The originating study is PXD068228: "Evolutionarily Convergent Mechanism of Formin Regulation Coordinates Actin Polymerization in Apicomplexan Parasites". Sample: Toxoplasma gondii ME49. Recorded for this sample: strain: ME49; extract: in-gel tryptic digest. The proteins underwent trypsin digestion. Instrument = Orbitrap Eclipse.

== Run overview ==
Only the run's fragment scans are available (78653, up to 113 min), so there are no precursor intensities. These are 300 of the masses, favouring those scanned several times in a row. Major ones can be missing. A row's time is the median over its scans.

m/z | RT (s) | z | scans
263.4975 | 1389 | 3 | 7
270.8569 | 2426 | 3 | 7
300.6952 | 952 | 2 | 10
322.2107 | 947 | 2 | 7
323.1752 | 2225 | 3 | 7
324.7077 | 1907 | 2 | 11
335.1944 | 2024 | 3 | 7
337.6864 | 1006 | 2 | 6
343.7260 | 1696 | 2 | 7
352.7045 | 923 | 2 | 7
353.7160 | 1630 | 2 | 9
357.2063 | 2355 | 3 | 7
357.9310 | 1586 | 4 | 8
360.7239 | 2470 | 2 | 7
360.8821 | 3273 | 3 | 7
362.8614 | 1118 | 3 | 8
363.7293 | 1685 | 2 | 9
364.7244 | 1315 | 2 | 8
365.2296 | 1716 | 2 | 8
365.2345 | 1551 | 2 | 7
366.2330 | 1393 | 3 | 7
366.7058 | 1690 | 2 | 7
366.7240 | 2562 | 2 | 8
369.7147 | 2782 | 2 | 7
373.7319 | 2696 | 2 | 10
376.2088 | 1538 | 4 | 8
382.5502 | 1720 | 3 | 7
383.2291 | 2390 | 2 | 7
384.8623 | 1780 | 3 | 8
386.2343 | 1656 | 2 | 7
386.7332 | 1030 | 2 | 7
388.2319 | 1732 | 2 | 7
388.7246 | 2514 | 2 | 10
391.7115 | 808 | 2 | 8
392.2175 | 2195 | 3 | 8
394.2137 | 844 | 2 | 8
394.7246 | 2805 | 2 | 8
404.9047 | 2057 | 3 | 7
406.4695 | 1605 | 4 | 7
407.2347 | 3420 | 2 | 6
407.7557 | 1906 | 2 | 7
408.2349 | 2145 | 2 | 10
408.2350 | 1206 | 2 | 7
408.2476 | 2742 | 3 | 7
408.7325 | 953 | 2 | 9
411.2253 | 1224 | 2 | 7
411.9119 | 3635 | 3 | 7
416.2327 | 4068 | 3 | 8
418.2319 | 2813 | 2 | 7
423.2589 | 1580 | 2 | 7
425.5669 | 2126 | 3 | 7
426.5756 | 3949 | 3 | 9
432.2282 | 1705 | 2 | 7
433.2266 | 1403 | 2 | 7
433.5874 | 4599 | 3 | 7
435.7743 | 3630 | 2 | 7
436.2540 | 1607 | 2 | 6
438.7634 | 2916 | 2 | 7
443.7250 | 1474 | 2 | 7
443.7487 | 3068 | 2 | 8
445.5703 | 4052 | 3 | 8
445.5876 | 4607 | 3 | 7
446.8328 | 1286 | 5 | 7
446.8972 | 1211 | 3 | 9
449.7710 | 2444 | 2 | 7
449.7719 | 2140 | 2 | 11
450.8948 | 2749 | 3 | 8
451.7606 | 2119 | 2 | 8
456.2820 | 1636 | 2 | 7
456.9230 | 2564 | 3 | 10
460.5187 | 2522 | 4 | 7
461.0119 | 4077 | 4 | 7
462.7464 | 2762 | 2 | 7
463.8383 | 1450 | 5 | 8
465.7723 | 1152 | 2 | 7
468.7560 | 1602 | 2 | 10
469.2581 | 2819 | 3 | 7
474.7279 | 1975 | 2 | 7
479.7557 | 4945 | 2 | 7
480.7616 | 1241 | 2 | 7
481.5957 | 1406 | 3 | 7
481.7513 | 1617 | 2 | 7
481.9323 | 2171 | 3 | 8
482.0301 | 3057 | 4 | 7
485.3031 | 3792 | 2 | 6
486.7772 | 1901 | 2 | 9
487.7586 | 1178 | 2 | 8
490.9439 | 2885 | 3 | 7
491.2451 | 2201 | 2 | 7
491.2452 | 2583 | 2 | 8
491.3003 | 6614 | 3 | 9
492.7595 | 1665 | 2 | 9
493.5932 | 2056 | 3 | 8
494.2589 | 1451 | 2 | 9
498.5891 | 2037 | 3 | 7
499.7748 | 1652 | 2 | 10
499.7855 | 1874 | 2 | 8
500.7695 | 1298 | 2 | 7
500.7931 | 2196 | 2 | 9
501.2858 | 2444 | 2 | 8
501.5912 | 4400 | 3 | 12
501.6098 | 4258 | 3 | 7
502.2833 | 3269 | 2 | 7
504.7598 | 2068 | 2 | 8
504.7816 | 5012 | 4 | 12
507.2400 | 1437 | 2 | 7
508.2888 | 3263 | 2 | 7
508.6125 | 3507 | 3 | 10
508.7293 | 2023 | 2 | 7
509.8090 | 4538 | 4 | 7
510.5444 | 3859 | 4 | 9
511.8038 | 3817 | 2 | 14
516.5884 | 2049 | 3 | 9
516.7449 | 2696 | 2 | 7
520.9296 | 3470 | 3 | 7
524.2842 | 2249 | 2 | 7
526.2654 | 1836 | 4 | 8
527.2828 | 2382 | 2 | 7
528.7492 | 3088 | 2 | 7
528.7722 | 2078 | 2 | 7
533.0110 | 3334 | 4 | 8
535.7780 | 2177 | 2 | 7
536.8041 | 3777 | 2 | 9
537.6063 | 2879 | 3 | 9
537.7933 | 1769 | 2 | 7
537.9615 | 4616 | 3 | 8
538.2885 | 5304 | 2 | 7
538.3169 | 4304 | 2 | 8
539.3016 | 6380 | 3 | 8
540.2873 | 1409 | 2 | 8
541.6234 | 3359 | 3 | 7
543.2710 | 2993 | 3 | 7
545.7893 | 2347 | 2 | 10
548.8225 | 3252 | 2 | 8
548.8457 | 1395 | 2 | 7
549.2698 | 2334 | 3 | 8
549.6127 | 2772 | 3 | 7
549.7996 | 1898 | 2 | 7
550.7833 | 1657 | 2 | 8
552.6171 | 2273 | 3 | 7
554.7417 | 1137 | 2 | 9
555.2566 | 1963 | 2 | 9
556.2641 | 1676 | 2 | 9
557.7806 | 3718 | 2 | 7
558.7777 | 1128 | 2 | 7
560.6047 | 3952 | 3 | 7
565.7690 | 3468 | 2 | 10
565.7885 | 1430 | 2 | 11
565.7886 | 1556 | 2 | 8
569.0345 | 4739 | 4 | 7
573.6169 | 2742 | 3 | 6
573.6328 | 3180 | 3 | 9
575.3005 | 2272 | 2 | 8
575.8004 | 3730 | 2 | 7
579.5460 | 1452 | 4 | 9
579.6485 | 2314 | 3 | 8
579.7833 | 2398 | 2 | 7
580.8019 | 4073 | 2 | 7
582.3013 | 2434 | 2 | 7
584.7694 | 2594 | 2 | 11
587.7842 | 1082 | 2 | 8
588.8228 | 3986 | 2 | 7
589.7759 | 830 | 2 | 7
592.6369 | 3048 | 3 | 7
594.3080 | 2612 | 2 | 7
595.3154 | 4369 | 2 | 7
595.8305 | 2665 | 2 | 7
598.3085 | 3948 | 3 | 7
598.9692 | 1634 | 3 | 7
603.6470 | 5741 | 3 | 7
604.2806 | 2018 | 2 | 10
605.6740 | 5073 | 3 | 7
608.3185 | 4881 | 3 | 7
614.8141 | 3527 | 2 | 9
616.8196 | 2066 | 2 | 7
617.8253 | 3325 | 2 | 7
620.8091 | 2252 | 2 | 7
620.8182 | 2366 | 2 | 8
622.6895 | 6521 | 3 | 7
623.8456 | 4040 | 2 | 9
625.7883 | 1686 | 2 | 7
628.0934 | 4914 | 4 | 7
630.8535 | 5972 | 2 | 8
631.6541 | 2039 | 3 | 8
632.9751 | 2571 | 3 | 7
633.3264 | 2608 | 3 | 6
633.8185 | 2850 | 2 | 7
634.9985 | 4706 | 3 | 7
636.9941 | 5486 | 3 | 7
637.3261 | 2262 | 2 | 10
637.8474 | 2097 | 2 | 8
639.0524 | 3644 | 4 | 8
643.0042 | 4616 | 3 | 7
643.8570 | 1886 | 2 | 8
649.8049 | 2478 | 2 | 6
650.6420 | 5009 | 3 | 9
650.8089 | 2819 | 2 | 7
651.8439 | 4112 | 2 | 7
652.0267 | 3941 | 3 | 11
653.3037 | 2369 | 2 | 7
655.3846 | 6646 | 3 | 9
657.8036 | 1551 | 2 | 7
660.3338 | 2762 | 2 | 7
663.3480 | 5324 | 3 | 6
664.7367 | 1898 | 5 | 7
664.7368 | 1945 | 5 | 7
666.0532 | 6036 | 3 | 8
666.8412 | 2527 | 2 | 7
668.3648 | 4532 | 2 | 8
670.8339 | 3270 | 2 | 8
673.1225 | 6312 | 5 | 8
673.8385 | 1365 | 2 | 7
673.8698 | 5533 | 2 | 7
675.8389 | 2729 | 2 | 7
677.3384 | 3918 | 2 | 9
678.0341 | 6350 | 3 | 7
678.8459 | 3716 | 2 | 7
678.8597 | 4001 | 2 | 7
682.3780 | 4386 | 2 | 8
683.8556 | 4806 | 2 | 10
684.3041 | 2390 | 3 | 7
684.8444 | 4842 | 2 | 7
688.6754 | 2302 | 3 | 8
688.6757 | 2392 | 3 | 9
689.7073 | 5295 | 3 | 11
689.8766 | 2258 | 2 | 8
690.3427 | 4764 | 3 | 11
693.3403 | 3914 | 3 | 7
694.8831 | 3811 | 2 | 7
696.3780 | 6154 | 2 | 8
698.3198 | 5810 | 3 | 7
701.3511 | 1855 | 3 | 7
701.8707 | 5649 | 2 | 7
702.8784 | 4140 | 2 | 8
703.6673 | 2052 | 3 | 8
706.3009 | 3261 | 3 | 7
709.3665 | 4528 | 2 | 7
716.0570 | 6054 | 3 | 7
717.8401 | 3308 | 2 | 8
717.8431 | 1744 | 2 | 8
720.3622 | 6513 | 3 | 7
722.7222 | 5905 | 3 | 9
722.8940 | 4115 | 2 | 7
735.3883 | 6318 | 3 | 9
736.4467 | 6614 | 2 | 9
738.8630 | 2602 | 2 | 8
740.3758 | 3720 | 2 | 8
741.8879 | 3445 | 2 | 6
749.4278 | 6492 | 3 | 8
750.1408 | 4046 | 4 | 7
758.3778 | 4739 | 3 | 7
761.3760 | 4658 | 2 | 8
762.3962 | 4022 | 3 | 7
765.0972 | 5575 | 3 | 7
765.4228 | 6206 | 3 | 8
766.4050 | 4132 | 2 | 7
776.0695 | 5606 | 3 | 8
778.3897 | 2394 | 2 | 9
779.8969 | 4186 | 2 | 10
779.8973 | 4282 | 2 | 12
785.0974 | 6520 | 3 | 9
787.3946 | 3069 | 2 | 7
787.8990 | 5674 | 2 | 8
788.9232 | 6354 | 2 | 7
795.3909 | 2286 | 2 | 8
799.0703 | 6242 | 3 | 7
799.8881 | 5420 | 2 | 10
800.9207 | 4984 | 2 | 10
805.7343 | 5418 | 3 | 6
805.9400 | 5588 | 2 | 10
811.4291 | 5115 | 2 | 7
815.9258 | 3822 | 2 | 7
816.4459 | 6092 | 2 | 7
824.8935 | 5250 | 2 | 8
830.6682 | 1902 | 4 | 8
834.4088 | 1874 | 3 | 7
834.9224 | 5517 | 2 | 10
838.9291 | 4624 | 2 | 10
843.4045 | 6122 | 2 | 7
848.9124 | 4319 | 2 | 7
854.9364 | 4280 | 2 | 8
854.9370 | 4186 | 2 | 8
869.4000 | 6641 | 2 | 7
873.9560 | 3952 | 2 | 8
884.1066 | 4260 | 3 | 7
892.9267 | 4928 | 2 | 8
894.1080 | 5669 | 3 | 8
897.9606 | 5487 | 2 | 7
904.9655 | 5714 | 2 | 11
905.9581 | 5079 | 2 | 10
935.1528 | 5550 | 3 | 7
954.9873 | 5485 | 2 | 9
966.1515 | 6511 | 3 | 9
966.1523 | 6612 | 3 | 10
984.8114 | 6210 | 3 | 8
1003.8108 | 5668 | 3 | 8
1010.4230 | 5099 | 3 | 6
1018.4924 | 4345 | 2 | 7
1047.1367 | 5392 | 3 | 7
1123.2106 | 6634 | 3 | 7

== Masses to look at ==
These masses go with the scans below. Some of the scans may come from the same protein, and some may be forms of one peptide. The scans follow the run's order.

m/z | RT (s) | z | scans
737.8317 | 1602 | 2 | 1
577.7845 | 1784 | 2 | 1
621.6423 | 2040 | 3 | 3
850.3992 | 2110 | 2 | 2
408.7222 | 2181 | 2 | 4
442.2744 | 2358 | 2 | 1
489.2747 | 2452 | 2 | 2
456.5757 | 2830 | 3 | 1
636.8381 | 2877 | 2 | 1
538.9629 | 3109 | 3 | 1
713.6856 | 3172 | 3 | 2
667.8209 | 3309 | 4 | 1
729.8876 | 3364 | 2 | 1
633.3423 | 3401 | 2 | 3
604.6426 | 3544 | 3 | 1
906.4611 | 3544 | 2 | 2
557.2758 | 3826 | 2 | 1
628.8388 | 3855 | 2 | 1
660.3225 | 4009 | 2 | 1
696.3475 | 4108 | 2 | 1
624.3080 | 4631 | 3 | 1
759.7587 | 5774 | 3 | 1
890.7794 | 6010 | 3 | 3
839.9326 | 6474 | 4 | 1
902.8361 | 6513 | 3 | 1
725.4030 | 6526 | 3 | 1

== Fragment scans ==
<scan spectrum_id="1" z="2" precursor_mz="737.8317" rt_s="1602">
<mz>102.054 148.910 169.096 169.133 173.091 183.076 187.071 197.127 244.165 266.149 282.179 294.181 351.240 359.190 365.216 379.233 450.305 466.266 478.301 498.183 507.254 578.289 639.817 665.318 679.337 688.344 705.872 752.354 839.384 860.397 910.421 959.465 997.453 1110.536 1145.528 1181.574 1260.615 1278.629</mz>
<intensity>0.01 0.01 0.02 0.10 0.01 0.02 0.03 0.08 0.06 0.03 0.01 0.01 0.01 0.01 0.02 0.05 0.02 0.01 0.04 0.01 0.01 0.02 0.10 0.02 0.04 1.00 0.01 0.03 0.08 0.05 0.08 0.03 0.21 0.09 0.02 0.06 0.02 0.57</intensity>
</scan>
Labelled peaks: 102.054 [a1]; 173.091 [a2]; 183.076 [b2-H2O]; 244.165 [y2]; 359.190 [y3]; 498.183 [b5-H2O]; 860.397 [y8]; 959.465 [y9]; 1145.528 [y11]
Best match: EAEGEVDETGVDPK
Posterior probability: 90%
Another precursor seems to contribute: VPPALSASSSASASSR (2+), giving 197.127 [b2]; 294.181 [b3]; 365.216 [b4]; 478.301 [b5]; 507.254 [y5]; 578.289 [y6]; 665.318 [y7]; 752.354 [y8]; 839.384 [y9]; 910.421 [y10]; 997.453 [y11]; 1110.536 [y12]; 1181.574 [y13]; 1278.629 [y14]

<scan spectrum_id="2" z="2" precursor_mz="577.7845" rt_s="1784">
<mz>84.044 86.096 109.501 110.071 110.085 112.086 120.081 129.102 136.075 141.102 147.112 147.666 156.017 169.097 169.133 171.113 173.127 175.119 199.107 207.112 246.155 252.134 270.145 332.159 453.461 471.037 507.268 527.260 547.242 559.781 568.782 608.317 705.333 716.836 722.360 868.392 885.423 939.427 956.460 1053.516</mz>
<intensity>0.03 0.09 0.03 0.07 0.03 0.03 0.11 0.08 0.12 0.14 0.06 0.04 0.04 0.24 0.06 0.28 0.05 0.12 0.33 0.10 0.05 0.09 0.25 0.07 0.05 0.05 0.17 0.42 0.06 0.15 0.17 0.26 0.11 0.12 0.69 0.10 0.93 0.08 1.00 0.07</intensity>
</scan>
Labelled peaks: 112.086 [Imm-R-NH3]; 120.081 [Imm-F]; 136.075 [Imm-Y]; 141.102 [int PA-CO]; 169.097 [int PA]; 171.113 [a2]; 175.119 [y1]; 199.107 [b2]; 246.155 [y2]; 252.134 [b3-H2O]; 270.145 [b3]; 332.159 [int PAY]; 507.268 [y4]; 527.260 [y9++]; 568.782 [parent-H2O++]; 608.317 [y5]; 705.333 [y6-NH3]; 722.360 [y6]; 868.392 [y7-NH3]; 885.423 [y7]; 939.427 [y8-NH3]; 956.460 [y8]; 1053.516 [y9]
Best match: TPAYNTFNAR
Posterior probability: 99%

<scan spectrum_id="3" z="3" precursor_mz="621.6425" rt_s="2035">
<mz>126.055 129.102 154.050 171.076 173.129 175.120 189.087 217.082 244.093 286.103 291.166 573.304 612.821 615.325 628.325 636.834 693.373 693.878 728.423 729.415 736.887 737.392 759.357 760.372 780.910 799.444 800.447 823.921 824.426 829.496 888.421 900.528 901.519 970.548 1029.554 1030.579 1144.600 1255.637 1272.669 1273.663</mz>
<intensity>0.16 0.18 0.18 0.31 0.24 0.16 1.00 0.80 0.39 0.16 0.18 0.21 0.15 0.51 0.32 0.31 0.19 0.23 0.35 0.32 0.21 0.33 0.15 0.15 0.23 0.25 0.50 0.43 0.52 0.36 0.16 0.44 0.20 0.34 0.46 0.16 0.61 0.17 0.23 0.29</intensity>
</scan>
Labelled peaks: 129.102 [y1-H2O]; 189.087 [a2]; 217.082 [b2]; 244.093 [int QD]; 286.103 [b3-H2O]; 291.166 [y3]; 628.325 [y12-NH3++]; 636.834 [y12++]; 693.373 [y13++]; 693.878 [y13++ iso1]; 736.887 [y14++]; 737.392 [y14++ iso1]; 823.921 [y16++]; 824.426 [y16++ iso1]; 829.496 [y8]; 900.528 [y9]; 1029.554 [y10]; 1144.600 [y11]; 1255.637 [y12-NH3]; 1272.669 [y12]; 1273.663 [y12 iso1]
Best match: SESSSLQDEATARPLSGK
Posterior probability: 99%

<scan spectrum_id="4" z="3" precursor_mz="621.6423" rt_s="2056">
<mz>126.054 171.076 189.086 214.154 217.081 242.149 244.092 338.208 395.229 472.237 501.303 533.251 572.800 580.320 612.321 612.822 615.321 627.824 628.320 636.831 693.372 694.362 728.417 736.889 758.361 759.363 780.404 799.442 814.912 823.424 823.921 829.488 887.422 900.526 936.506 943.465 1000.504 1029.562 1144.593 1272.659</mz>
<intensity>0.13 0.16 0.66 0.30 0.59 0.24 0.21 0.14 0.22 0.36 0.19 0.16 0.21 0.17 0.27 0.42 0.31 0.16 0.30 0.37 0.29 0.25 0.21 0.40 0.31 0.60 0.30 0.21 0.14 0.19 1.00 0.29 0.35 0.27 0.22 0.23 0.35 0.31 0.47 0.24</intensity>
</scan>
The same precursor as scan 3 and at about the same time. Recurring here: scan 3's y9, y10, y11, y12, y12++, y13++, y14++ and y16++.
Labelled peaks: 189.086 [a2]; 217.081 [b2]; 242.149 [y5-H2O++]; 244.092 [int QD]; 501.303 [y5]; 572.800 [y11++]; 627.824 [y12-H2O++]; 628.320 [y12-NH3++]; 636.831 [y12++]; 693.372 [y13++]; 736.889 [y14++]; 780.404 [y15++]; 814.912 [y16-H2O++]; 823.921 [y16++]; 829.488 [y8]; 900.526 [y9]; 1029.562 [y10]; 1144.593 [y11]; 1272.659 [y12]
Best match: SESSSLQDEATARPLSGK
Posterior probability: 99%

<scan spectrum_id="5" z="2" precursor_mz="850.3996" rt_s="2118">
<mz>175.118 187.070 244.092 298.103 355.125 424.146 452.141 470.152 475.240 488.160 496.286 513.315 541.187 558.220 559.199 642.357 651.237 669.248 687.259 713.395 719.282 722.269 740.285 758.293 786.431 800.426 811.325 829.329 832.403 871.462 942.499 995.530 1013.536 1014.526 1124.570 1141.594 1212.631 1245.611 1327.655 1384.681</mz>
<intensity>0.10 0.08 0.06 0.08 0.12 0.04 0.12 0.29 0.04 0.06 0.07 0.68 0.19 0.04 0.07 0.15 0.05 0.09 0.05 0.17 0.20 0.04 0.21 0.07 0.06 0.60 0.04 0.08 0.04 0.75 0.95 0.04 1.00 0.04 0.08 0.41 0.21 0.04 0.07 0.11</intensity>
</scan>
Labelled peaks: 175.118 [y1]; 187.070 [b2]; 244.092 [int GEG]; 298.103 [b3-H2O]; 355.125 [b4-H2O]; 470.152 [b5-H2O]; 488.160 [b5]; 496.286 [y4-NH3]; 513.315 [y4]; 541.187 [b6-H2O]; 559.199 [b6]; 642.357 [y5]; 669.248 [b7-H2O]; 687.259 [b7]; 713.395 [y6]; 740.285 [b8-H2O]; 758.293 [b8]; 800.426 [y7]; 811.325 [b9-H2O]; 829.329 [b9]; 871.462 [y8]; 942.499 [y9]; 995.530 [y10-H2O]; 1013.536 [y10]; 1124.570 [y11-NH3]; 1141.594 [y11]; 1212.631 [y12]; 1327.655 [y13]; 1384.681 [y14]
Best match: EGEGDAQAAASAEPLQR
Posterior probability: 99%

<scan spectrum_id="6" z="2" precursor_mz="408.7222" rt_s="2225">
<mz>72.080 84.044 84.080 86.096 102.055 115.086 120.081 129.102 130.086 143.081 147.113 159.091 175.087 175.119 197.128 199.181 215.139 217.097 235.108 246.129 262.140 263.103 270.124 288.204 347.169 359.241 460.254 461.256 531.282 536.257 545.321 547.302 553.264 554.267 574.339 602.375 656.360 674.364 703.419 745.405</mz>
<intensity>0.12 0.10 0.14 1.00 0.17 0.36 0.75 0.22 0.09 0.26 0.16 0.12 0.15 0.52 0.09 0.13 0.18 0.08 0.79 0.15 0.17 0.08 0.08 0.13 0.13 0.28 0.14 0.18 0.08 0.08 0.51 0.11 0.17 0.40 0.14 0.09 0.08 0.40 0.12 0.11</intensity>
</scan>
Labelled peaks: 84.044 [Imm-E-H2O]; 86.096 [Imm-L/I]; 102.055 [Imm-E]; 115.086 [a2]; 143.081 [b2]; 159.091 [Imm-W]; 175.119 [y1]; 288.204 [y2]; 359.241 [y3]; 545.321 [y4]; 674.364 [y5]; 745.405 [y6]
Best match: AAEWALR
Posterior probability: 99%

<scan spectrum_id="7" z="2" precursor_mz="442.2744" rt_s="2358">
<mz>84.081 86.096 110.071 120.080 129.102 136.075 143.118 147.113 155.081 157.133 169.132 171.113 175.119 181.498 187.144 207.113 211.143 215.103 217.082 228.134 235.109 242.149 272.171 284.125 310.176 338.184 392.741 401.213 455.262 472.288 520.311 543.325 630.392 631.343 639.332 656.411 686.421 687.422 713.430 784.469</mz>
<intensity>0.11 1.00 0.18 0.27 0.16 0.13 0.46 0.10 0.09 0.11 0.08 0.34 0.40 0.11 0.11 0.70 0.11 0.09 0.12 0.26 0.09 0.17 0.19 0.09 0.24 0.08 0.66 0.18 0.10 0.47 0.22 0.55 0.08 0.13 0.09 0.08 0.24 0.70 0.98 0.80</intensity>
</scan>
Labelled peaks: 86.096 [Imm-L/I]; 143.118 [a2]; 171.113 [b2]; 175.119 [y1]; 211.143 [int PL]; 228.134 [b3]; 242.149 [int AGL]; 392.741 [y8++]; 455.262 [y4-NH3]; 472.288 [y4]; 543.325 [y5]; 656.411 [y6]; 713.430 [y7]; 784.469 [y8]
Best match: VAGLAPLSR
Posterior probability: 90%

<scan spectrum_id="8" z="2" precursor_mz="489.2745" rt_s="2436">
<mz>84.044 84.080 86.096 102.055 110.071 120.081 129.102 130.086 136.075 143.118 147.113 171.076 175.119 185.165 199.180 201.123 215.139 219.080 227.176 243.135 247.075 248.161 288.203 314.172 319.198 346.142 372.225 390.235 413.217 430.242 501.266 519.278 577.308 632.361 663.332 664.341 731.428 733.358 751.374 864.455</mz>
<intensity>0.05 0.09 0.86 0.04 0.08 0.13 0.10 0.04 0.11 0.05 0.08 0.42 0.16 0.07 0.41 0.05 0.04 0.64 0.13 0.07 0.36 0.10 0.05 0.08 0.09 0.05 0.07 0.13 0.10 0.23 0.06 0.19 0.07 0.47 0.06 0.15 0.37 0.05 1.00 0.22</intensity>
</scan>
Labelled peaks: 86.096 [Imm-L/I]; 120.081 [Imm-F]; 175.119 [y1]; 199.180 [a2]; 201.123 [int LS]; 227.176 [b2]; 413.217 [y4-NH3]; 430.242 [y4]; 577.308 [y5]; 664.341 [y6]; 733.358 [y7-H2O]; 751.374 [y7]; 864.455 [y8]
Best match: ILSSFPASR
Posterior probability: 99%
Another precursor seems to contribute: DMVLEAATK (2+), giving 147.113 [y1]; 247.075 [b2]; 248.161 [y2]; 319.198 [y3]; 346.142 [b3]; 390.235 [y4]; 519.278 [y5]; 632.361 [y6]; 731.428 [y7]

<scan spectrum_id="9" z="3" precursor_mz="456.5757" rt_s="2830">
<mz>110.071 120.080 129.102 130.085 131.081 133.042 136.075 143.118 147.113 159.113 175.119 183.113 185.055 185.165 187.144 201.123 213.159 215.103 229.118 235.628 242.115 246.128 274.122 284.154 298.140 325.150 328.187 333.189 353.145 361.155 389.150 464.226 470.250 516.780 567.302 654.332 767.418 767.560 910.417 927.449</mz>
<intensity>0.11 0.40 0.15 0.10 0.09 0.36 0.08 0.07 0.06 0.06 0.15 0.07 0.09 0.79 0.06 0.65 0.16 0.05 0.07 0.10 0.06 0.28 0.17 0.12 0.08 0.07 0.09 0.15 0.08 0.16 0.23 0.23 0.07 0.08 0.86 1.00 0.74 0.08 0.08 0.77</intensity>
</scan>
Labelled peaks: 110.071 [Imm-H]; 133.042 [Imm-C(cam)]; 175.119 [y1]; 183.113 [int LS-H2O]; 185.165 [a2]; 201.123 [int LS]; 213.159 [b2]; 215.103 [int VD]; 229.118 [int DI]; 235.628 [y4++]; 246.128 [int IC(cam)-CO]; 274.122 [int IC(cam)]; 284.154 [y5++]; 328.187 [b3]; 333.189 [y3]; 361.155 [int C(cam)LS]; 389.150 [int DIC(cam)]; 464.226 [y8++]; 470.250 [y4]; 567.302 [y5]; 654.332 [y6]; 767.418 [y7]; 910.417 [y8-NH3]; 927.449 [y8]
Best match: LVDIC(cam)LSPHGTR
Posterior probability: 99%

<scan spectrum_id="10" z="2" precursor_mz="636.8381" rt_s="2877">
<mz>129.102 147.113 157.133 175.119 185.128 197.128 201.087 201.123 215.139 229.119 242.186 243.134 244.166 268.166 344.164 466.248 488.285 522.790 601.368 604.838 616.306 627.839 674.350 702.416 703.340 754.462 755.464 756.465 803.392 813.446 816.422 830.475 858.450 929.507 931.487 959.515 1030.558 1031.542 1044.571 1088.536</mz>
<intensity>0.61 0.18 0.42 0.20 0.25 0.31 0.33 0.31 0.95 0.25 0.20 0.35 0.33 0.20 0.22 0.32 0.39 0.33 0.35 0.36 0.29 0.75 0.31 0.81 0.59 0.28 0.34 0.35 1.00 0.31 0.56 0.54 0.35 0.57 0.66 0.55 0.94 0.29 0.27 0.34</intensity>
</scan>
Labelled peaks: 175.119 [y1]; 344.164 [b3]; 604.838 [parent-CH4SO++]; 616.306 [y6]; 703.340 [y7]; 816.422 [y8]; 929.507 [y9]
Best match: M(ox)PVLLSPADASR
Posterior probability: 90%

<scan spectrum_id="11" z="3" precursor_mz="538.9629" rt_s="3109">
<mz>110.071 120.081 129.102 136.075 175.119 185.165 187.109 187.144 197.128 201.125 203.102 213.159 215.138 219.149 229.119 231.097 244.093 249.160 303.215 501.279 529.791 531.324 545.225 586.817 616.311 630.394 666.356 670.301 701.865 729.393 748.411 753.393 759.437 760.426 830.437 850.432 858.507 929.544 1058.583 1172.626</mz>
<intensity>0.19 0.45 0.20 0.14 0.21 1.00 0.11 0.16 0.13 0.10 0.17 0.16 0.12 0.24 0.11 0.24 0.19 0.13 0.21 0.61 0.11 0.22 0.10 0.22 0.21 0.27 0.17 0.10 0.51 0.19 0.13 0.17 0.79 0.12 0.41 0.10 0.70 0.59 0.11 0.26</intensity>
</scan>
Labelled peaks: 175.119 [y1]; 185.165 [a2]; 201.125 [int VT]; 203.102 [int TE-CO]; 213.159 [b2]; 229.119 [int VE]; 231.097 [int TE]; 244.093 [int EN]; 303.215 [y2]; 529.791 [y9++]; 531.324 [y4]; 586.817 [y10++]; 630.394 [y5]; 701.865 [y12++]; 759.437 [y6]; 858.507 [y7]; 929.544 [y8]; 1058.583 [y9]; 1172.626 [y10]
Best match: LVTENEAVEVVEKR
Posterior probability: 99%

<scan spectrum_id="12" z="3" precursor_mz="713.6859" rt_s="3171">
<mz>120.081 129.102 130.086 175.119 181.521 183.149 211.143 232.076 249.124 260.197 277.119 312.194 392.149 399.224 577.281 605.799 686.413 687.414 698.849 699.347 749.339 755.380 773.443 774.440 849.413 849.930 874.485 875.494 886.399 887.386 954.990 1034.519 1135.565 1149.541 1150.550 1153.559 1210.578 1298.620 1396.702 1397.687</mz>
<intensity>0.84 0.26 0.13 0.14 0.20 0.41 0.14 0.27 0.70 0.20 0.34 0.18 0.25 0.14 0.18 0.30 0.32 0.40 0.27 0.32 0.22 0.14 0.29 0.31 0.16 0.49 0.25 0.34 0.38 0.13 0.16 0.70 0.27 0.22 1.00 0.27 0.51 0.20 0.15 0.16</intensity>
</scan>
Labelled peaks: 175.119 [y1]; 232.076 [b2]; 312.194 [int PIT]; 399.224 [int PITS]; 577.281 [y10++]; 605.799 [y11++]; 698.849 [y13++]; 699.347 [y13++ iso1]; 749.339 [y6]; 755.380 [y14++]; 849.413 [y16++]; 886.399 [y7]; 1034.519 [y19++]; 1135.565 [y10-H2O]; 1153.559 [y10]; 1210.578 [y11]; 1396.702 [y13]
Best match: AC(cam)PITSLSVGPAVHAQSC(cam)QR
Posterior probability: 99%

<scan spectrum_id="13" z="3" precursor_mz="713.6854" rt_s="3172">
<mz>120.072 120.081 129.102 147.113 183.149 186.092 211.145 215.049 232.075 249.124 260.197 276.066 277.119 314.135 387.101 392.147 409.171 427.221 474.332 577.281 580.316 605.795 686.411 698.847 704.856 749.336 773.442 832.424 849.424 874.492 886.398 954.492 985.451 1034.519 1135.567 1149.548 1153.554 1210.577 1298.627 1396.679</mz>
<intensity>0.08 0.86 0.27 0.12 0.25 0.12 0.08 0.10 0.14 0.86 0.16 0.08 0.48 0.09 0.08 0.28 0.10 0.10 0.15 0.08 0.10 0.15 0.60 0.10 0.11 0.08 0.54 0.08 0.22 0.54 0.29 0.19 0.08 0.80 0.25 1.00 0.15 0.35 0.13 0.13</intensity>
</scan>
Same precursor as scan 12 and at about the same time. Recurring here: that scan's y10, y10++, y11, y11++, y13, y13++, y16++ and y19++.
Labelled peaks: 232.075 [b2]; 577.281 [y10++]; 605.795 [y11++]; 698.847 [y13++]; 749.336 [y6]; 849.424 [y16++]; 886.398 [y7]; 954.492 [y18++]; 1034.519 [y19++]; 1153.554 [y10]; 1210.577 [y11]; 1396.679 [y13]
Best match: AC(cam)PITSLSVGPAVHAQSC(cam)QR
Posterior probability: 90%
Another precursor seems to contribute: FEDC(cam)TSPDTIIK (2+), giving 147.113 [y1]; 260.197 [y2]; 277.119 [b2]; 392.147 [b3]; 474.332 [y4]; 686.411 [y6]; 773.442 [y7]; 874.492 [y8]; 1149.548 [y10]

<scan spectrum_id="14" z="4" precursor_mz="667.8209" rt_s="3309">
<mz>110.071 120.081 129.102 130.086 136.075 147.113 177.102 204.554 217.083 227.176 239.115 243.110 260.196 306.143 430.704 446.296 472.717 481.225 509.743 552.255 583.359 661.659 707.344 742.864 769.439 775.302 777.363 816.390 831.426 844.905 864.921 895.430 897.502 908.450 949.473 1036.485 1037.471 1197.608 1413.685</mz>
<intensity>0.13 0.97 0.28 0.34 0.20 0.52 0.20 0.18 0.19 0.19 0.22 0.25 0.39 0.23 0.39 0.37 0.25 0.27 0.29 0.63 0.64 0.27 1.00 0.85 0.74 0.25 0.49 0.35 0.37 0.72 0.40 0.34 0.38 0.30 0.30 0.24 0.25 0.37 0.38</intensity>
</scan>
Labelled peaks: 110.071 [Imm-H]; 120.081 [Imm-F]; 129.102 [y1-H2O]; 130.086 [y1-NH3]; 147.113 [y1]; 217.083 [int SE]; 239.115 [int TH]; 243.110 [b2]; 260.196 [y2]; 430.704 [b8-H2O++]; 446.296 [y4]; 509.743 [b10-H2O++]; 552.255 [b5]; 583.359 [y5]; 707.344 [y12++]; 742.864 [y13++]; 769.439 [y6]; 777.363 [b7]; 816.390 [y14++]; 844.905 [y15++]; 895.430 [y16++]; 897.502 [y7]; 1036.485 [b10]; 1197.608 [y10]; 1413.685 [y12]
Best match: NQTHAPQTTGFASEDNAQWHSVLK isolated at M+1
Posterior probability: 90%

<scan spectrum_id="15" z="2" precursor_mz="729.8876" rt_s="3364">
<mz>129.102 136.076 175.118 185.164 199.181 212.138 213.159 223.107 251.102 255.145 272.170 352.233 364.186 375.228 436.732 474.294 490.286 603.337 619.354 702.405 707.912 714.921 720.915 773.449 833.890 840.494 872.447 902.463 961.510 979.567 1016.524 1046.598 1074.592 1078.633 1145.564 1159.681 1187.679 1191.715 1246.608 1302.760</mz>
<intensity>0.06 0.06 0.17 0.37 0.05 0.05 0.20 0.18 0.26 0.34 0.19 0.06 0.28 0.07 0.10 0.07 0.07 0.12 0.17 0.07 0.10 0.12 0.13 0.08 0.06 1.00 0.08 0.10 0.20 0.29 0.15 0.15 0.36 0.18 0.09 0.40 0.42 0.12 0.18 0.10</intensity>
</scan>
Against scan 11, this peptide measures about 156.11 Da lighter. Shared peaks include scan 11's b2. Moved by the same mass: that scan's y4 to 375.228 (y3 here), y5 to 474.294 (y4 here), y6 to 603.337 (y5 here), y7 to 702.405 (y6 here), y8 to 773.449 (y7 here).
Labelled peaks: 129.102 [y1-H2O]; 185.164 [a2]; 213.159 [b2]; 375.228 [y3]; 474.294 [y4]; 603.337 [y5]; 702.405 [y6]; 773.449 [y7]; 1016.524 [y9]; 1145.564 [y10]; 1246.608 [y11]
Best match: LVTENEAVEVVEK
Posterior probability: 99%
Another precursor seems to contribute: SYLVRPSTGIIPR (2+), giving 175.118 [y1]; 251.102 [b2]; 272.170 [y2]; 364.186 [b3]; 619.354 [b5]; 840.494 [y8]; 961.510 [b9]; 1074.592 [b10]; 1187.679 [b11]

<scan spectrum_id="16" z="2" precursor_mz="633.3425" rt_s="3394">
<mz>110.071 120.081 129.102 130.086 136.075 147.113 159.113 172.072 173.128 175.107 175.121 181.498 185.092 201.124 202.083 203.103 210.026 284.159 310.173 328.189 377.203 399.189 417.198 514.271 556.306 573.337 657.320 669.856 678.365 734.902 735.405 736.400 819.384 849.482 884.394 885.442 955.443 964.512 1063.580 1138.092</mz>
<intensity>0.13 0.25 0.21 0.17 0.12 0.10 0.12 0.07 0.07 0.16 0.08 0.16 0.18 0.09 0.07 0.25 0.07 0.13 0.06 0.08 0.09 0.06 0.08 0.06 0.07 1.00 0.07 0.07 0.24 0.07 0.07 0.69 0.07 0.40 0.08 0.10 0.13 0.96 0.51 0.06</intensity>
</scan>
Labelled peaks: 136.075 [Imm-Y]; 173.128 [int TV-CO]; 175.107 [a2]; 175.121 [y1]; 185.092 [b2-H2O]; 201.124 [int TV]; 203.103 [b2]; 284.159 [b3-H2O]; 328.189 [int VDL]; 399.189 [b4-H2O]; 417.198 [b4]; 556.306 [y5-NH3]; 573.337 [y5]; 736.400 [y6]; 849.482 [y7]; 964.512 [y8]; 1063.580 [y9]
Best match: TTVDLYPVTTR
Posterior probability: 99%

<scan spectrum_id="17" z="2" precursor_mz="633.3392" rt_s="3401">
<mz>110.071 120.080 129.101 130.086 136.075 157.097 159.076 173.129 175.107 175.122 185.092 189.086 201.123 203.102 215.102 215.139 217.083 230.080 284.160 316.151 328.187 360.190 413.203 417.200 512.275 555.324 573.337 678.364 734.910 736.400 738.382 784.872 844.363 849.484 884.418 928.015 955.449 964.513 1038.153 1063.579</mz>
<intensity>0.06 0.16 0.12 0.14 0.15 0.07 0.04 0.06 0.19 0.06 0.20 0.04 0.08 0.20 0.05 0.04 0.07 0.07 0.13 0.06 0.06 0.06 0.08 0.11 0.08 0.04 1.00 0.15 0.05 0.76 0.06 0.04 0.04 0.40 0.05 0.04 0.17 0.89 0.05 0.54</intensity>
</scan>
Same precursor as scan 16 and at about the same time. Shared peaks include scan 16's b2, b4, y1, y5, y6, y7, y8 and y9.
Labelled peaks: 136.075 [Imm-Y]; 173.129 [int TV-CO]; 175.107 [a2]; 175.122 [y1]; 185.092 [b2-H2O]; 201.123 [int TV]; 203.102 [b2]; 215.102 [int VD]; 284.160 [b3-H2O]; 316.151 [int TVD]; 328.187 [int VDL]; 360.190 [y3-NH3]; 417.200 [b4]; 512.275 [b5-H2O]; 555.324 [y5-H2O]; 573.337 [y5]; 736.400 [y6]; 849.484 [y7]; 964.513 [y8]; 1063.579 [y9]
Best match: TTVDLYPVTTR
Posterior probability: 99%

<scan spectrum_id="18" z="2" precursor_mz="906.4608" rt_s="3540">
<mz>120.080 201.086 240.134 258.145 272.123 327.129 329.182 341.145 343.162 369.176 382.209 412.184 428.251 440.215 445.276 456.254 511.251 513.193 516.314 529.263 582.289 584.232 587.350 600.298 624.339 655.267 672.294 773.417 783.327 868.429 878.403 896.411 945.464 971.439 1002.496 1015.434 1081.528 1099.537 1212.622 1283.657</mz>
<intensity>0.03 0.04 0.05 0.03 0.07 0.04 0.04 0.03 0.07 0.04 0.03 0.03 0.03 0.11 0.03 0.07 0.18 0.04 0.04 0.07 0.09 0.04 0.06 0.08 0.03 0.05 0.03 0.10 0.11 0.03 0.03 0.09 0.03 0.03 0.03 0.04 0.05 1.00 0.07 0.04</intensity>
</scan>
Labelled peaks: 201.086 [int AE]; 240.134 [b3-H2O]; 258.145 [b3]; 272.123 [int AEA]; 327.129 [int PGGD]; 329.182 [b4]; 343.162 [int AEAA]; 428.251 [y4-NH3]; 440.215 [b5-H2O]; 445.276 [y4]; 511.251 [b6-H2O]; 513.193 [int PGGDGE]; 516.314 [y5]; 529.263 [b6]; 582.289 [b7-H2O]; 587.350 [y6]; 600.298 [b7]; 773.417 [y8]; 945.464 [y10]; 1081.528 [y12-H2O]; 1099.537 [y12]; 1212.622 [y13]; 1283.657 [y14]
Best match: ASVAEAAIPGGDGEAAQLGK
Posterior probability: 99%

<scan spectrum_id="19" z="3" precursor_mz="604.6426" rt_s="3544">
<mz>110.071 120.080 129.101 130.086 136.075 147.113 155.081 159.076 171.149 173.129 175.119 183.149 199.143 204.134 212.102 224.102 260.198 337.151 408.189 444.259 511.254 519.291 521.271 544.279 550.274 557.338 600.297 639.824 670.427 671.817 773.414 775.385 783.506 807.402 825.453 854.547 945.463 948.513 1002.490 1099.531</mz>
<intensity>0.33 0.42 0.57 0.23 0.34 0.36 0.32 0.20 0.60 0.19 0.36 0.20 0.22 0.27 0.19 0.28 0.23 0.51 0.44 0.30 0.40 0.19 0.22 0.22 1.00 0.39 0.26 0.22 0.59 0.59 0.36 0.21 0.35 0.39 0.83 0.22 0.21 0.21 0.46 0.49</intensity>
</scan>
The same neutral mass as scan 18, in a different charge state and at about the same time. Shared peaks include that scan's b7, y8, y10 and y12.
Labelled peaks: 129.101 [y1-H2O]; 130.086 [y1-NH3]; 147.113 [y1]; 159.076 [b2]; 204.134 [y2]; 212.102 [int PGG]; 511.254 [b6-H2O]; 550.274 [y12++]; 600.297 [b7]; 773.414 [y8]; 945.463 [y10]; 1002.490 [y11]; 1099.531 [y12]
Best match: ASVAEAAIPGGDGEAAQLGK
Posterior probability: 90%

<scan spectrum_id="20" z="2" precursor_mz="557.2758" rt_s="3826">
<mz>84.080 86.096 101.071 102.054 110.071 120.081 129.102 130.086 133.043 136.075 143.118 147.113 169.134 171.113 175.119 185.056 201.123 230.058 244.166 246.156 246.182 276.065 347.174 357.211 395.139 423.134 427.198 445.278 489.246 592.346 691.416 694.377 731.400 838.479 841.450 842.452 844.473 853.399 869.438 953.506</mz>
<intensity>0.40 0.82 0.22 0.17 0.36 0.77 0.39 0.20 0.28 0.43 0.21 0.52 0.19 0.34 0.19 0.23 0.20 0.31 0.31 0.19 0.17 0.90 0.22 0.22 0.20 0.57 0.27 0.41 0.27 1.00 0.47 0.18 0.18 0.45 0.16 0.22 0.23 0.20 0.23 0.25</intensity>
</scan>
Labelled peaks: 84.080 [Imm-K-NH3]; 101.071 [Imm-Q]; 120.081 [Imm-F]; 129.102 [y1-H2O]; 130.086 [y1-NH3]; 133.043 [a1]; 147.113 [y1]; 246.182 [y2]; 276.065 [b2]; 347.174 [int FAQ]; 357.211 [y3-NH3]; 395.139 [a3]; 423.134 [b3]; 445.278 [y4]; 592.346 [y5]; 691.416 [y6]; 838.479 [y7]; 953.506 [y8]
Best match: C(cam)DFVFAQVK
Posterior probability: 99%

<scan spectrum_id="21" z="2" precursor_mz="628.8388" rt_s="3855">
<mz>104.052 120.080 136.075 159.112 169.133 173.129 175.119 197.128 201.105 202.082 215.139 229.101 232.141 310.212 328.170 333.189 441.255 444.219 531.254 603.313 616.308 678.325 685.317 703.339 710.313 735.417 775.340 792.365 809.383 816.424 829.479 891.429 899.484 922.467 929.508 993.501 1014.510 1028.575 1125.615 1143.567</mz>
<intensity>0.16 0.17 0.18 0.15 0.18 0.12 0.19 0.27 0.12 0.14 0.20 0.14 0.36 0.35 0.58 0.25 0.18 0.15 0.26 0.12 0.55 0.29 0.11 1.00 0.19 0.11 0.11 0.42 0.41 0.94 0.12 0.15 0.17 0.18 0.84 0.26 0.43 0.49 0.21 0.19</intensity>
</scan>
Relative to scan 10, the neutral mass is about 16.00 Da lighter. The peaks in common include that scan's y1, y6, y7, y8 and y9. Moved by the same mass: scan 10's b3 to 328.170.
Labelled peaks: 104.052 [Imm-M]; 169.133 [int PV-CO]; 175.119 [y1]; 197.128 [int PV]; 201.105 [a2]; 229.101 [b2]; 310.212 [int PVL]; 328.170 [b3]; 333.189 [y3]; 441.255 [b4]; 616.308 [y6]; 703.339 [y7]; 816.424 [y8]; 929.508 [y9]; 1028.575 [y10]
Best match: MPVLLSPADASR
Posterior probability: 99%
Another precursor seems to contribute: LSGHEGEVLAVNFSPDGR (3+), giving 232.141 [y2]; 444.219 [y4]; 531.254 [y5]; 678.325 [y6]; 710.313 [b7]; 792.365 [y7]; 809.383 [b8]; 891.429 [y8]; 922.467 [b9]; 993.501 [b10]

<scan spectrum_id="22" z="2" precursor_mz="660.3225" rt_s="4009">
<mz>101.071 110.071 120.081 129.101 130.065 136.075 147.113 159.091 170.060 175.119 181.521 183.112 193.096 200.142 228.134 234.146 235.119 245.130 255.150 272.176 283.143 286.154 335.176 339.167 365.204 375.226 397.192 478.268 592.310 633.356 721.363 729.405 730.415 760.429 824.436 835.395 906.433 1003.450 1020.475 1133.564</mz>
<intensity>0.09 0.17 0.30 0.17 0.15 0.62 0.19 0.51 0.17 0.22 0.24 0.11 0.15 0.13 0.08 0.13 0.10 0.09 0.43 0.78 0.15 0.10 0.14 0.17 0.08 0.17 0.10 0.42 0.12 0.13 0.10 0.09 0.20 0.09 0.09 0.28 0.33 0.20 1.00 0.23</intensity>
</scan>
Labelled peaks: 120.081 [Imm-F]; 129.101 [y1-H2O]; 147.113 [y1]; 159.091 [Imm-W]; 228.134 [int LN]; 234.146 [y2]; 245.130 [int PF]; 272.176 [a2]; 397.192 [b3-NH3]; 478.268 [y4]; 592.310 [y5]; 835.395 [y7]; 906.433 [y8]; 1003.450 [y9-NH3]; 1020.475 [y9]; 1133.564 [y10]
Best match: WLNANENPFSK
Posterior probability: 99%

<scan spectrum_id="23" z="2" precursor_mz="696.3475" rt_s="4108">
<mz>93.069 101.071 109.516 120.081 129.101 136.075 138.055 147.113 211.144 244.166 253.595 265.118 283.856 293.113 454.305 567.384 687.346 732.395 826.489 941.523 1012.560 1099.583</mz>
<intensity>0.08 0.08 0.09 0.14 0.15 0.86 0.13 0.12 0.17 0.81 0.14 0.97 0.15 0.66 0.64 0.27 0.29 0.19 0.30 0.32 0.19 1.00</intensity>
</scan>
Labelled peaks: 129.101 [y1-H2O]; 136.075 [Imm-Y]; 147.113 [y1]; 211.144 [int LP]; 244.166 [y2]; 265.118 [a2]; 293.113 [b2]; 454.305 [y4]; 567.384 [y5]; 687.346 [parent-H2O++]; 826.489 [y7]; 941.523 [y8]; 1012.560 [y9]; 1099.583 [y10]
Best match: YESADC(cam)VLPLPK
Posterior probability: 99%

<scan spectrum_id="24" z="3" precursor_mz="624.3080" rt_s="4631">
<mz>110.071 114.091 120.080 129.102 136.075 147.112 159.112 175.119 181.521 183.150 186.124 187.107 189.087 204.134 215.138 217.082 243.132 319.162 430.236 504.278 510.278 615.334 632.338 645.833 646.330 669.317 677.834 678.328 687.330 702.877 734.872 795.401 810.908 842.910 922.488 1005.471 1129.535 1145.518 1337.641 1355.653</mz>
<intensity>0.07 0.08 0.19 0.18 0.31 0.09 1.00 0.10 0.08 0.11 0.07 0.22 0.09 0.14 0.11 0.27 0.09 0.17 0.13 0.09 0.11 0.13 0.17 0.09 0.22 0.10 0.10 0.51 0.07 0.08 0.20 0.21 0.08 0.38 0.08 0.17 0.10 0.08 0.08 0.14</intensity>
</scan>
Labelled peaks: 120.080 [Imm-F]; 136.075 [Imm-Y]; 175.119 [y1]; 504.278 [y4]; 632.338 [y5]; 678.328 [y11-H2O++]; 687.330 [y11++]; 734.872 [y12-H2O++]; 795.401 [y6]; 1129.535 [y9]; 1355.653 [y11-H2O]
Best match: AQANLPFGNYYQTVER
Posterior probability: 90%

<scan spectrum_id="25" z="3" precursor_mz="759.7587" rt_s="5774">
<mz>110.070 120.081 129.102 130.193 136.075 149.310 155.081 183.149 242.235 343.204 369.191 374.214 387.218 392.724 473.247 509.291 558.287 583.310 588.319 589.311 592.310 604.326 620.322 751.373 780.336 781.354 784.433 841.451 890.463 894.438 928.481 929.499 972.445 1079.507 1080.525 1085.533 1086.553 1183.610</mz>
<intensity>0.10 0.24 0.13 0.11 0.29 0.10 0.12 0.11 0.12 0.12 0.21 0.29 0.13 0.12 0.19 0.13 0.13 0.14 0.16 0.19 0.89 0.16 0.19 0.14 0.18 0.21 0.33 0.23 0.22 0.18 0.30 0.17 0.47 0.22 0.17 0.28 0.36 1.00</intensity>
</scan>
Labelled peaks: 155.081 [int PG]; 374.214 [y4]; 392.724 [y8++]; 583.310 [y13-H2O++]; 588.319 [y6]; 592.310 [y13++]; 784.433 [y8]; 841.451 [y9]; 928.481 [y10]; 1086.553 [y12]; 1183.610 [y13]
Best match: ALSLAVLAAAGGVPGTSGPVVDGAAR
Posterior probability: 90%

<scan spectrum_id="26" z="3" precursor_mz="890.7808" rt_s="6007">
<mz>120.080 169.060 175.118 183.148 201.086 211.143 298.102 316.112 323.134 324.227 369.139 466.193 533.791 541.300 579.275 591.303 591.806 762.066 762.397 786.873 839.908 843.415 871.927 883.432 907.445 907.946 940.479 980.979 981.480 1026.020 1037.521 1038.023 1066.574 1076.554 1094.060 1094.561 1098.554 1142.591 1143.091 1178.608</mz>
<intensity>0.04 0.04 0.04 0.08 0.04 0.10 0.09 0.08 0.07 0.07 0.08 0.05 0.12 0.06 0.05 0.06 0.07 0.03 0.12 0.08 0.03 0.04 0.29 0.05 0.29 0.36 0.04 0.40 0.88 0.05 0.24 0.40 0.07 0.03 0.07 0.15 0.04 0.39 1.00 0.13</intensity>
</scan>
Labelled peaks: 120.080 [Imm-F]; 169.060 [b2-H2O]; 175.118 [y1]; 183.148 [int PL-CO]; 201.086 [int EA]; 211.143 [int PL]; 298.102 [b3-H2O]; 316.112 [b3]; 324.227 [int PLL]; 369.139 [b4-H2O]; 466.193 [b5-H2O]; 533.791 [y11++]; 579.275 [b6-H2O]; 591.303 [y12++]; 591.806 [y12++ iso1]; 786.873 [y15++]; 843.415 [y16++]; 871.927 [y17++]; 907.445 [y18++]; 907.946 [y18++ iso1]; 980.979 [y19++]; 981.480 [y19++ iso1]; 1037.521 [y20++]; 1038.023 [y20++ iso1]; 1066.574 [y11]; 1094.060 [y21++]; 1094.561 [y21++ iso1]; 1142.591 [y22++]; 1143.091 [y22++ iso1]
Best match: EGEAPLLFAGLFEDDASPGGRPPATR
Posterior probability: 99%

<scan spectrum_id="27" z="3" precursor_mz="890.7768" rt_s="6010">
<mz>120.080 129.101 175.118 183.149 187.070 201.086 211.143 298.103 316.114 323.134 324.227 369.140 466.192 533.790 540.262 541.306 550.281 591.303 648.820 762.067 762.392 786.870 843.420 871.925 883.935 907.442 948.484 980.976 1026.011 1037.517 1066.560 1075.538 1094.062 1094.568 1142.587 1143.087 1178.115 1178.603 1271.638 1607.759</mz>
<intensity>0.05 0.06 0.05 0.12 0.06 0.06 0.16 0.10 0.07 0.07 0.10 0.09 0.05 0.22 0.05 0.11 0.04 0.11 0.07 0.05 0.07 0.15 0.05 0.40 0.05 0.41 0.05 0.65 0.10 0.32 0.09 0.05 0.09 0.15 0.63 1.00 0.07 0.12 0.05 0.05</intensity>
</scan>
Same precursor as scan 26 and at about the same time. Recurring here: scan 26's y15++, y16++, y17++, y18++, y19++, y20++, y21++ and y22++.
Labelled peaks: 120.080 [Imm-F]; 175.118 [y1]; 183.149 [int PL-CO]; 187.070 [b2]; 201.086 [int EA]; 211.143 [int PL]; 298.103 [b3-H2O]; 316.114 [b3]; 324.227 [int PLL]; 369.140 [b4-H2O]; 466.192 [b5-H2O]; 533.790 [y11++]; 541.306 [y5]; 591.303 [y12++]; 648.820 [y13++]; 786.870 [y15++]; 843.420 [y16++]; 871.925 [y17++]; 907.442 [y18++]; 980.976 [y19++]; 1037.517 [y20++]; 1094.062 [y21++]; 1094.568 [y21++ iso1]; 1142.587 [y22++]; 1143.087 [y22++ iso1]; 1178.115 [y23++]
Best match: EGEAPLLFAGLFEDDASPGGRPPATR
Posterior probability: 99%

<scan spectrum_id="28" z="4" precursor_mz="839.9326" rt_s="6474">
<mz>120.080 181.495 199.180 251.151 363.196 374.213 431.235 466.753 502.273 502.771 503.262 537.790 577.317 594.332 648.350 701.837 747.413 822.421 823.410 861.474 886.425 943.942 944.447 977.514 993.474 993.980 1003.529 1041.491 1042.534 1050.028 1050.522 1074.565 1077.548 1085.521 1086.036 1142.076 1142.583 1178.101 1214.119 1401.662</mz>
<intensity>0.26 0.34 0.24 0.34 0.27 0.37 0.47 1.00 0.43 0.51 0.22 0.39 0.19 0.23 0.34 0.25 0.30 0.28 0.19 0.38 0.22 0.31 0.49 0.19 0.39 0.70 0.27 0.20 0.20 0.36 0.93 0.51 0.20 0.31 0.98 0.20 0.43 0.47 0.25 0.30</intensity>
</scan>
Labelled peaks: 251.151 [b2]; 363.196 [y3]; 374.213 [b8++]; 431.235 [b9++]; 466.753 [b10++]; 502.273 [b11++]; 502.771 [b11++ iso1]; 537.790 [b12++]; 577.317 [b6]; 594.332 [b13++]; 648.350 [b7]; 747.413 [b8]; 861.474 [b9]; 886.425 [y15++]; 943.942 [y16++]; 944.447 [y16++ iso1]; 993.474 [y17++]; 993.980 [y17++ iso1]; 1003.529 [b11]; 1041.491 [y18-NH3++]; 1050.028 [y18++]; 1074.565 [b12]; 1085.521 [y19++]; 1142.076 [y20++]; 1142.583 [y20++ iso1]; 1401.662 [y12]
Best match: HLPSAAAVNAAALALVDELQHC(cam)QDTANLVSTR
Posterior probability: 90%

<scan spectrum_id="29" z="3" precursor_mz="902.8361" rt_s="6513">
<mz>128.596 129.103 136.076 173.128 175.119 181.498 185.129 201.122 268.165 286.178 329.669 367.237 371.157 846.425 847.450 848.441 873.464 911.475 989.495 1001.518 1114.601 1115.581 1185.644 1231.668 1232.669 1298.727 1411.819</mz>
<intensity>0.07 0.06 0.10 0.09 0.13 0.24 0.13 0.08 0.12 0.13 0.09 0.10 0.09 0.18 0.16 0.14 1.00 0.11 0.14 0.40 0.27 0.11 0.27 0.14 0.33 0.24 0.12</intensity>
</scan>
Labelled peaks: 173.128 [int TV-CO]; 175.119 [y1]; 185.129 [b2]; 201.122 [int TV]; 268.165 [b3-H2O]; 286.178 [b3]; 367.237 [b4-H2O]; 873.464 [y7]; 1001.518 [y8]; 1114.601 [y9]; 1185.644 [y10]; 1298.727 [y11]; 1411.819 [y12]
Best match: ALTVSSPAAQQQLLLAIQPC(cam)LSQLR
Posterior probability: 90%

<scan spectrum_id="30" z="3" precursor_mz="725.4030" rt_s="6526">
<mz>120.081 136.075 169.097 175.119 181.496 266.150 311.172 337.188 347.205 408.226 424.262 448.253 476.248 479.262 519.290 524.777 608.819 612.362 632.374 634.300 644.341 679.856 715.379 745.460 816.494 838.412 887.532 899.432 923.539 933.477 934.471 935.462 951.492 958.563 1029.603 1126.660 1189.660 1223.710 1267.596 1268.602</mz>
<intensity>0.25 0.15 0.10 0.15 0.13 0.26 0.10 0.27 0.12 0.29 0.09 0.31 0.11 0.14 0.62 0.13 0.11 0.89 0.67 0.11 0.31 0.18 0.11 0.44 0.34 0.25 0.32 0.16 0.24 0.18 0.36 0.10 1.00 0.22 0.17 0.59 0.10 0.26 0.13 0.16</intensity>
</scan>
Labelled peaks: 169.097 [int PA]; 175.119 [y1]; 266.150 [int PPA]; 311.172 [int PAAA]; 337.188 [int PPAA]; 347.205 [y3]; 408.226 [int PPAAA]; 424.262 [b5]; 448.253 [y4]; 479.262 [int PPAAAA]; 519.290 [y5]; 612.362 [y13++]; 632.374 [y6]; 745.460 [y7]; 816.494 [y8]; 838.412 [b9]; 887.532 [y9]; 933.477 [b10-H2O]; 934.471 [b10-NH3]; 951.492 [b10]; 958.563 [y10]; 1029.603 [y11]; 1126.660 [y12]; 1223.710 [y13]
Best match: GPLGVGDQNLPPAAAALLATATR
Posterior probability: 99%

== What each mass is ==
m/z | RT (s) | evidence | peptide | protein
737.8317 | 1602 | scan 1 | EAEGEVDETGVDPK | NAC domain-containing protein (A0A125YY47)
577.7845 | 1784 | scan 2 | TPAYNTFNAR | ACR, COG2135 domain-containing protein (A0A125YTL9)
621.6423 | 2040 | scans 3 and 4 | SESSSLQDEATARPLSGK | ACR, COG2135 domain-containing protein (A0A125YTL9)
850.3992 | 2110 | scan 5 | EGEGDAQAAASAEPLQR | ACR, COG2135 domain-containing protein (A0A125YTL9)
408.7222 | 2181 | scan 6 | AAEWALR | ACR, COG2135 domain-containing protein (A0A125YTL9)
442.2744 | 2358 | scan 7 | VAGLAPLSR | ACR, COG2135 domain-containing protein (A0A125YTL9)
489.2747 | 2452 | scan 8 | ILSSFPASR | Pumilio-family RNA binding repeat-containing protein (S8F7J5)
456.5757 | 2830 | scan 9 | LVDIC(cam)LSPHGTR | Pumilio-family RNA binding repeat-containing protein (S8F7J5)
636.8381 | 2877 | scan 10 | M(ox)PVLLSPADASR | ACR, COG2135 domain-containing protein (A0A125YTL9)
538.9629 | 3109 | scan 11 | LVTENEAVEVVEKR | Pumilio-family RNA binding repeat-containing protein (S8F7J5)
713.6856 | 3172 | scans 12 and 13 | AC(cam)PITSLSVGPAVHAQSC(cam)QR | Pumilio-family RNA binding repeat-containing protein (S8F7J5)
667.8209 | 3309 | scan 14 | NQTHAPQTTGFASEDNAQWHSVLK isolated at M+1 | -
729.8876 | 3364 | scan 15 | LVTENEAVEVVEK | Pumilio-family RNA binding repeat-containing protein (S8F7J5)
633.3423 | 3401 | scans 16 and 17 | TTVDLYPVTTR | ACR, COG2135 domain-containing protein (A0A125YTL9)
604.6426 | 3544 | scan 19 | ASVAEAAIPGGDGEAAQLGK | ACR, COG2135 domain-containing protein (A0A125YTL9)
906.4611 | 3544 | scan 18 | ASVAEAAIPGGDGEAAQLGK | ACR, COG2135 domain-containing protein (A0A125YTL9)
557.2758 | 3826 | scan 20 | C(cam)DFVFAQVK | Pumilio-family RNA binding repeat-containing protein (S8F7J5)
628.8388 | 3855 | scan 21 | MPVLLSPADASR | ACR, COG2135 domain-containing protein (A0A125YTL9)
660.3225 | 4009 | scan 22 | WLNANENPFSK | ACR, COG2135 domain-containing protein (A0A125YTL9)
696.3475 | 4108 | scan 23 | YESADC(cam)VLPLPK | ACR, COG2135 domain-containing protein (A0A125YTL9)
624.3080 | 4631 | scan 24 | AQANLPFGNYYQTVER | Pumilio-family RNA binding repeat-containing protein (S8F7J5)
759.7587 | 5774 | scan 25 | ALSLAVLAAAGGVPGTSGPVVDGAAR | Pumilio-family RNA binding repeat-containing protein (S8F7J5)
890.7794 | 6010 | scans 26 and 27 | EGEAPLLFAGLFEDDASPGGRPPATR | ACR, COG2135 domain-containing protein (A0A125YTL9)
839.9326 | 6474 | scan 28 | HLPSAAAVNAAALALVDELQHC(cam)QDTANLVSTR | Pumilio-family RNA binding repeat-containing protein (S8F7J5)
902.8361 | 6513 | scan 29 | ALTVSSPAAQQQLLLAIQPC(cam)LSQLR | Pumilio-family RNA binding repeat-containing protein (S8F7J5)
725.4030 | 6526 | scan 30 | GPLGVGDQNLPPAAAALLATATR | Pumilio-family RNA binding repeat-containing protein (S8F7J5)

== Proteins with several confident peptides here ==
- Scans 2, 3, 4, 5, 6, 7, 10, 16, 17, 18, 19, 21, 22, 23, 26 and 27: 11 peptides of ACR, COG2135 domain-containing protein (TGME49_251490, A0A125YTL9). These scans cover residues 17-25, 36-52, 158-164, 175-184, 232-269, 312-337, 360-382, 397-407 and 413-424 of its 454 residues.
- Scans 8, 9, 11, 12, 13, 15, 20, 24, 25, 28, 29 and 30: 11 peptides of Pumilio-family RNA binding repeat-containing protein (TGME49_260600, S8F7J5). These scans cover residues 314-371, 914-936, 1034-1049, 1244-1255, 1301-1318, 1448-1472, 1583-1596 and 1623-1642 of its 1676 residues.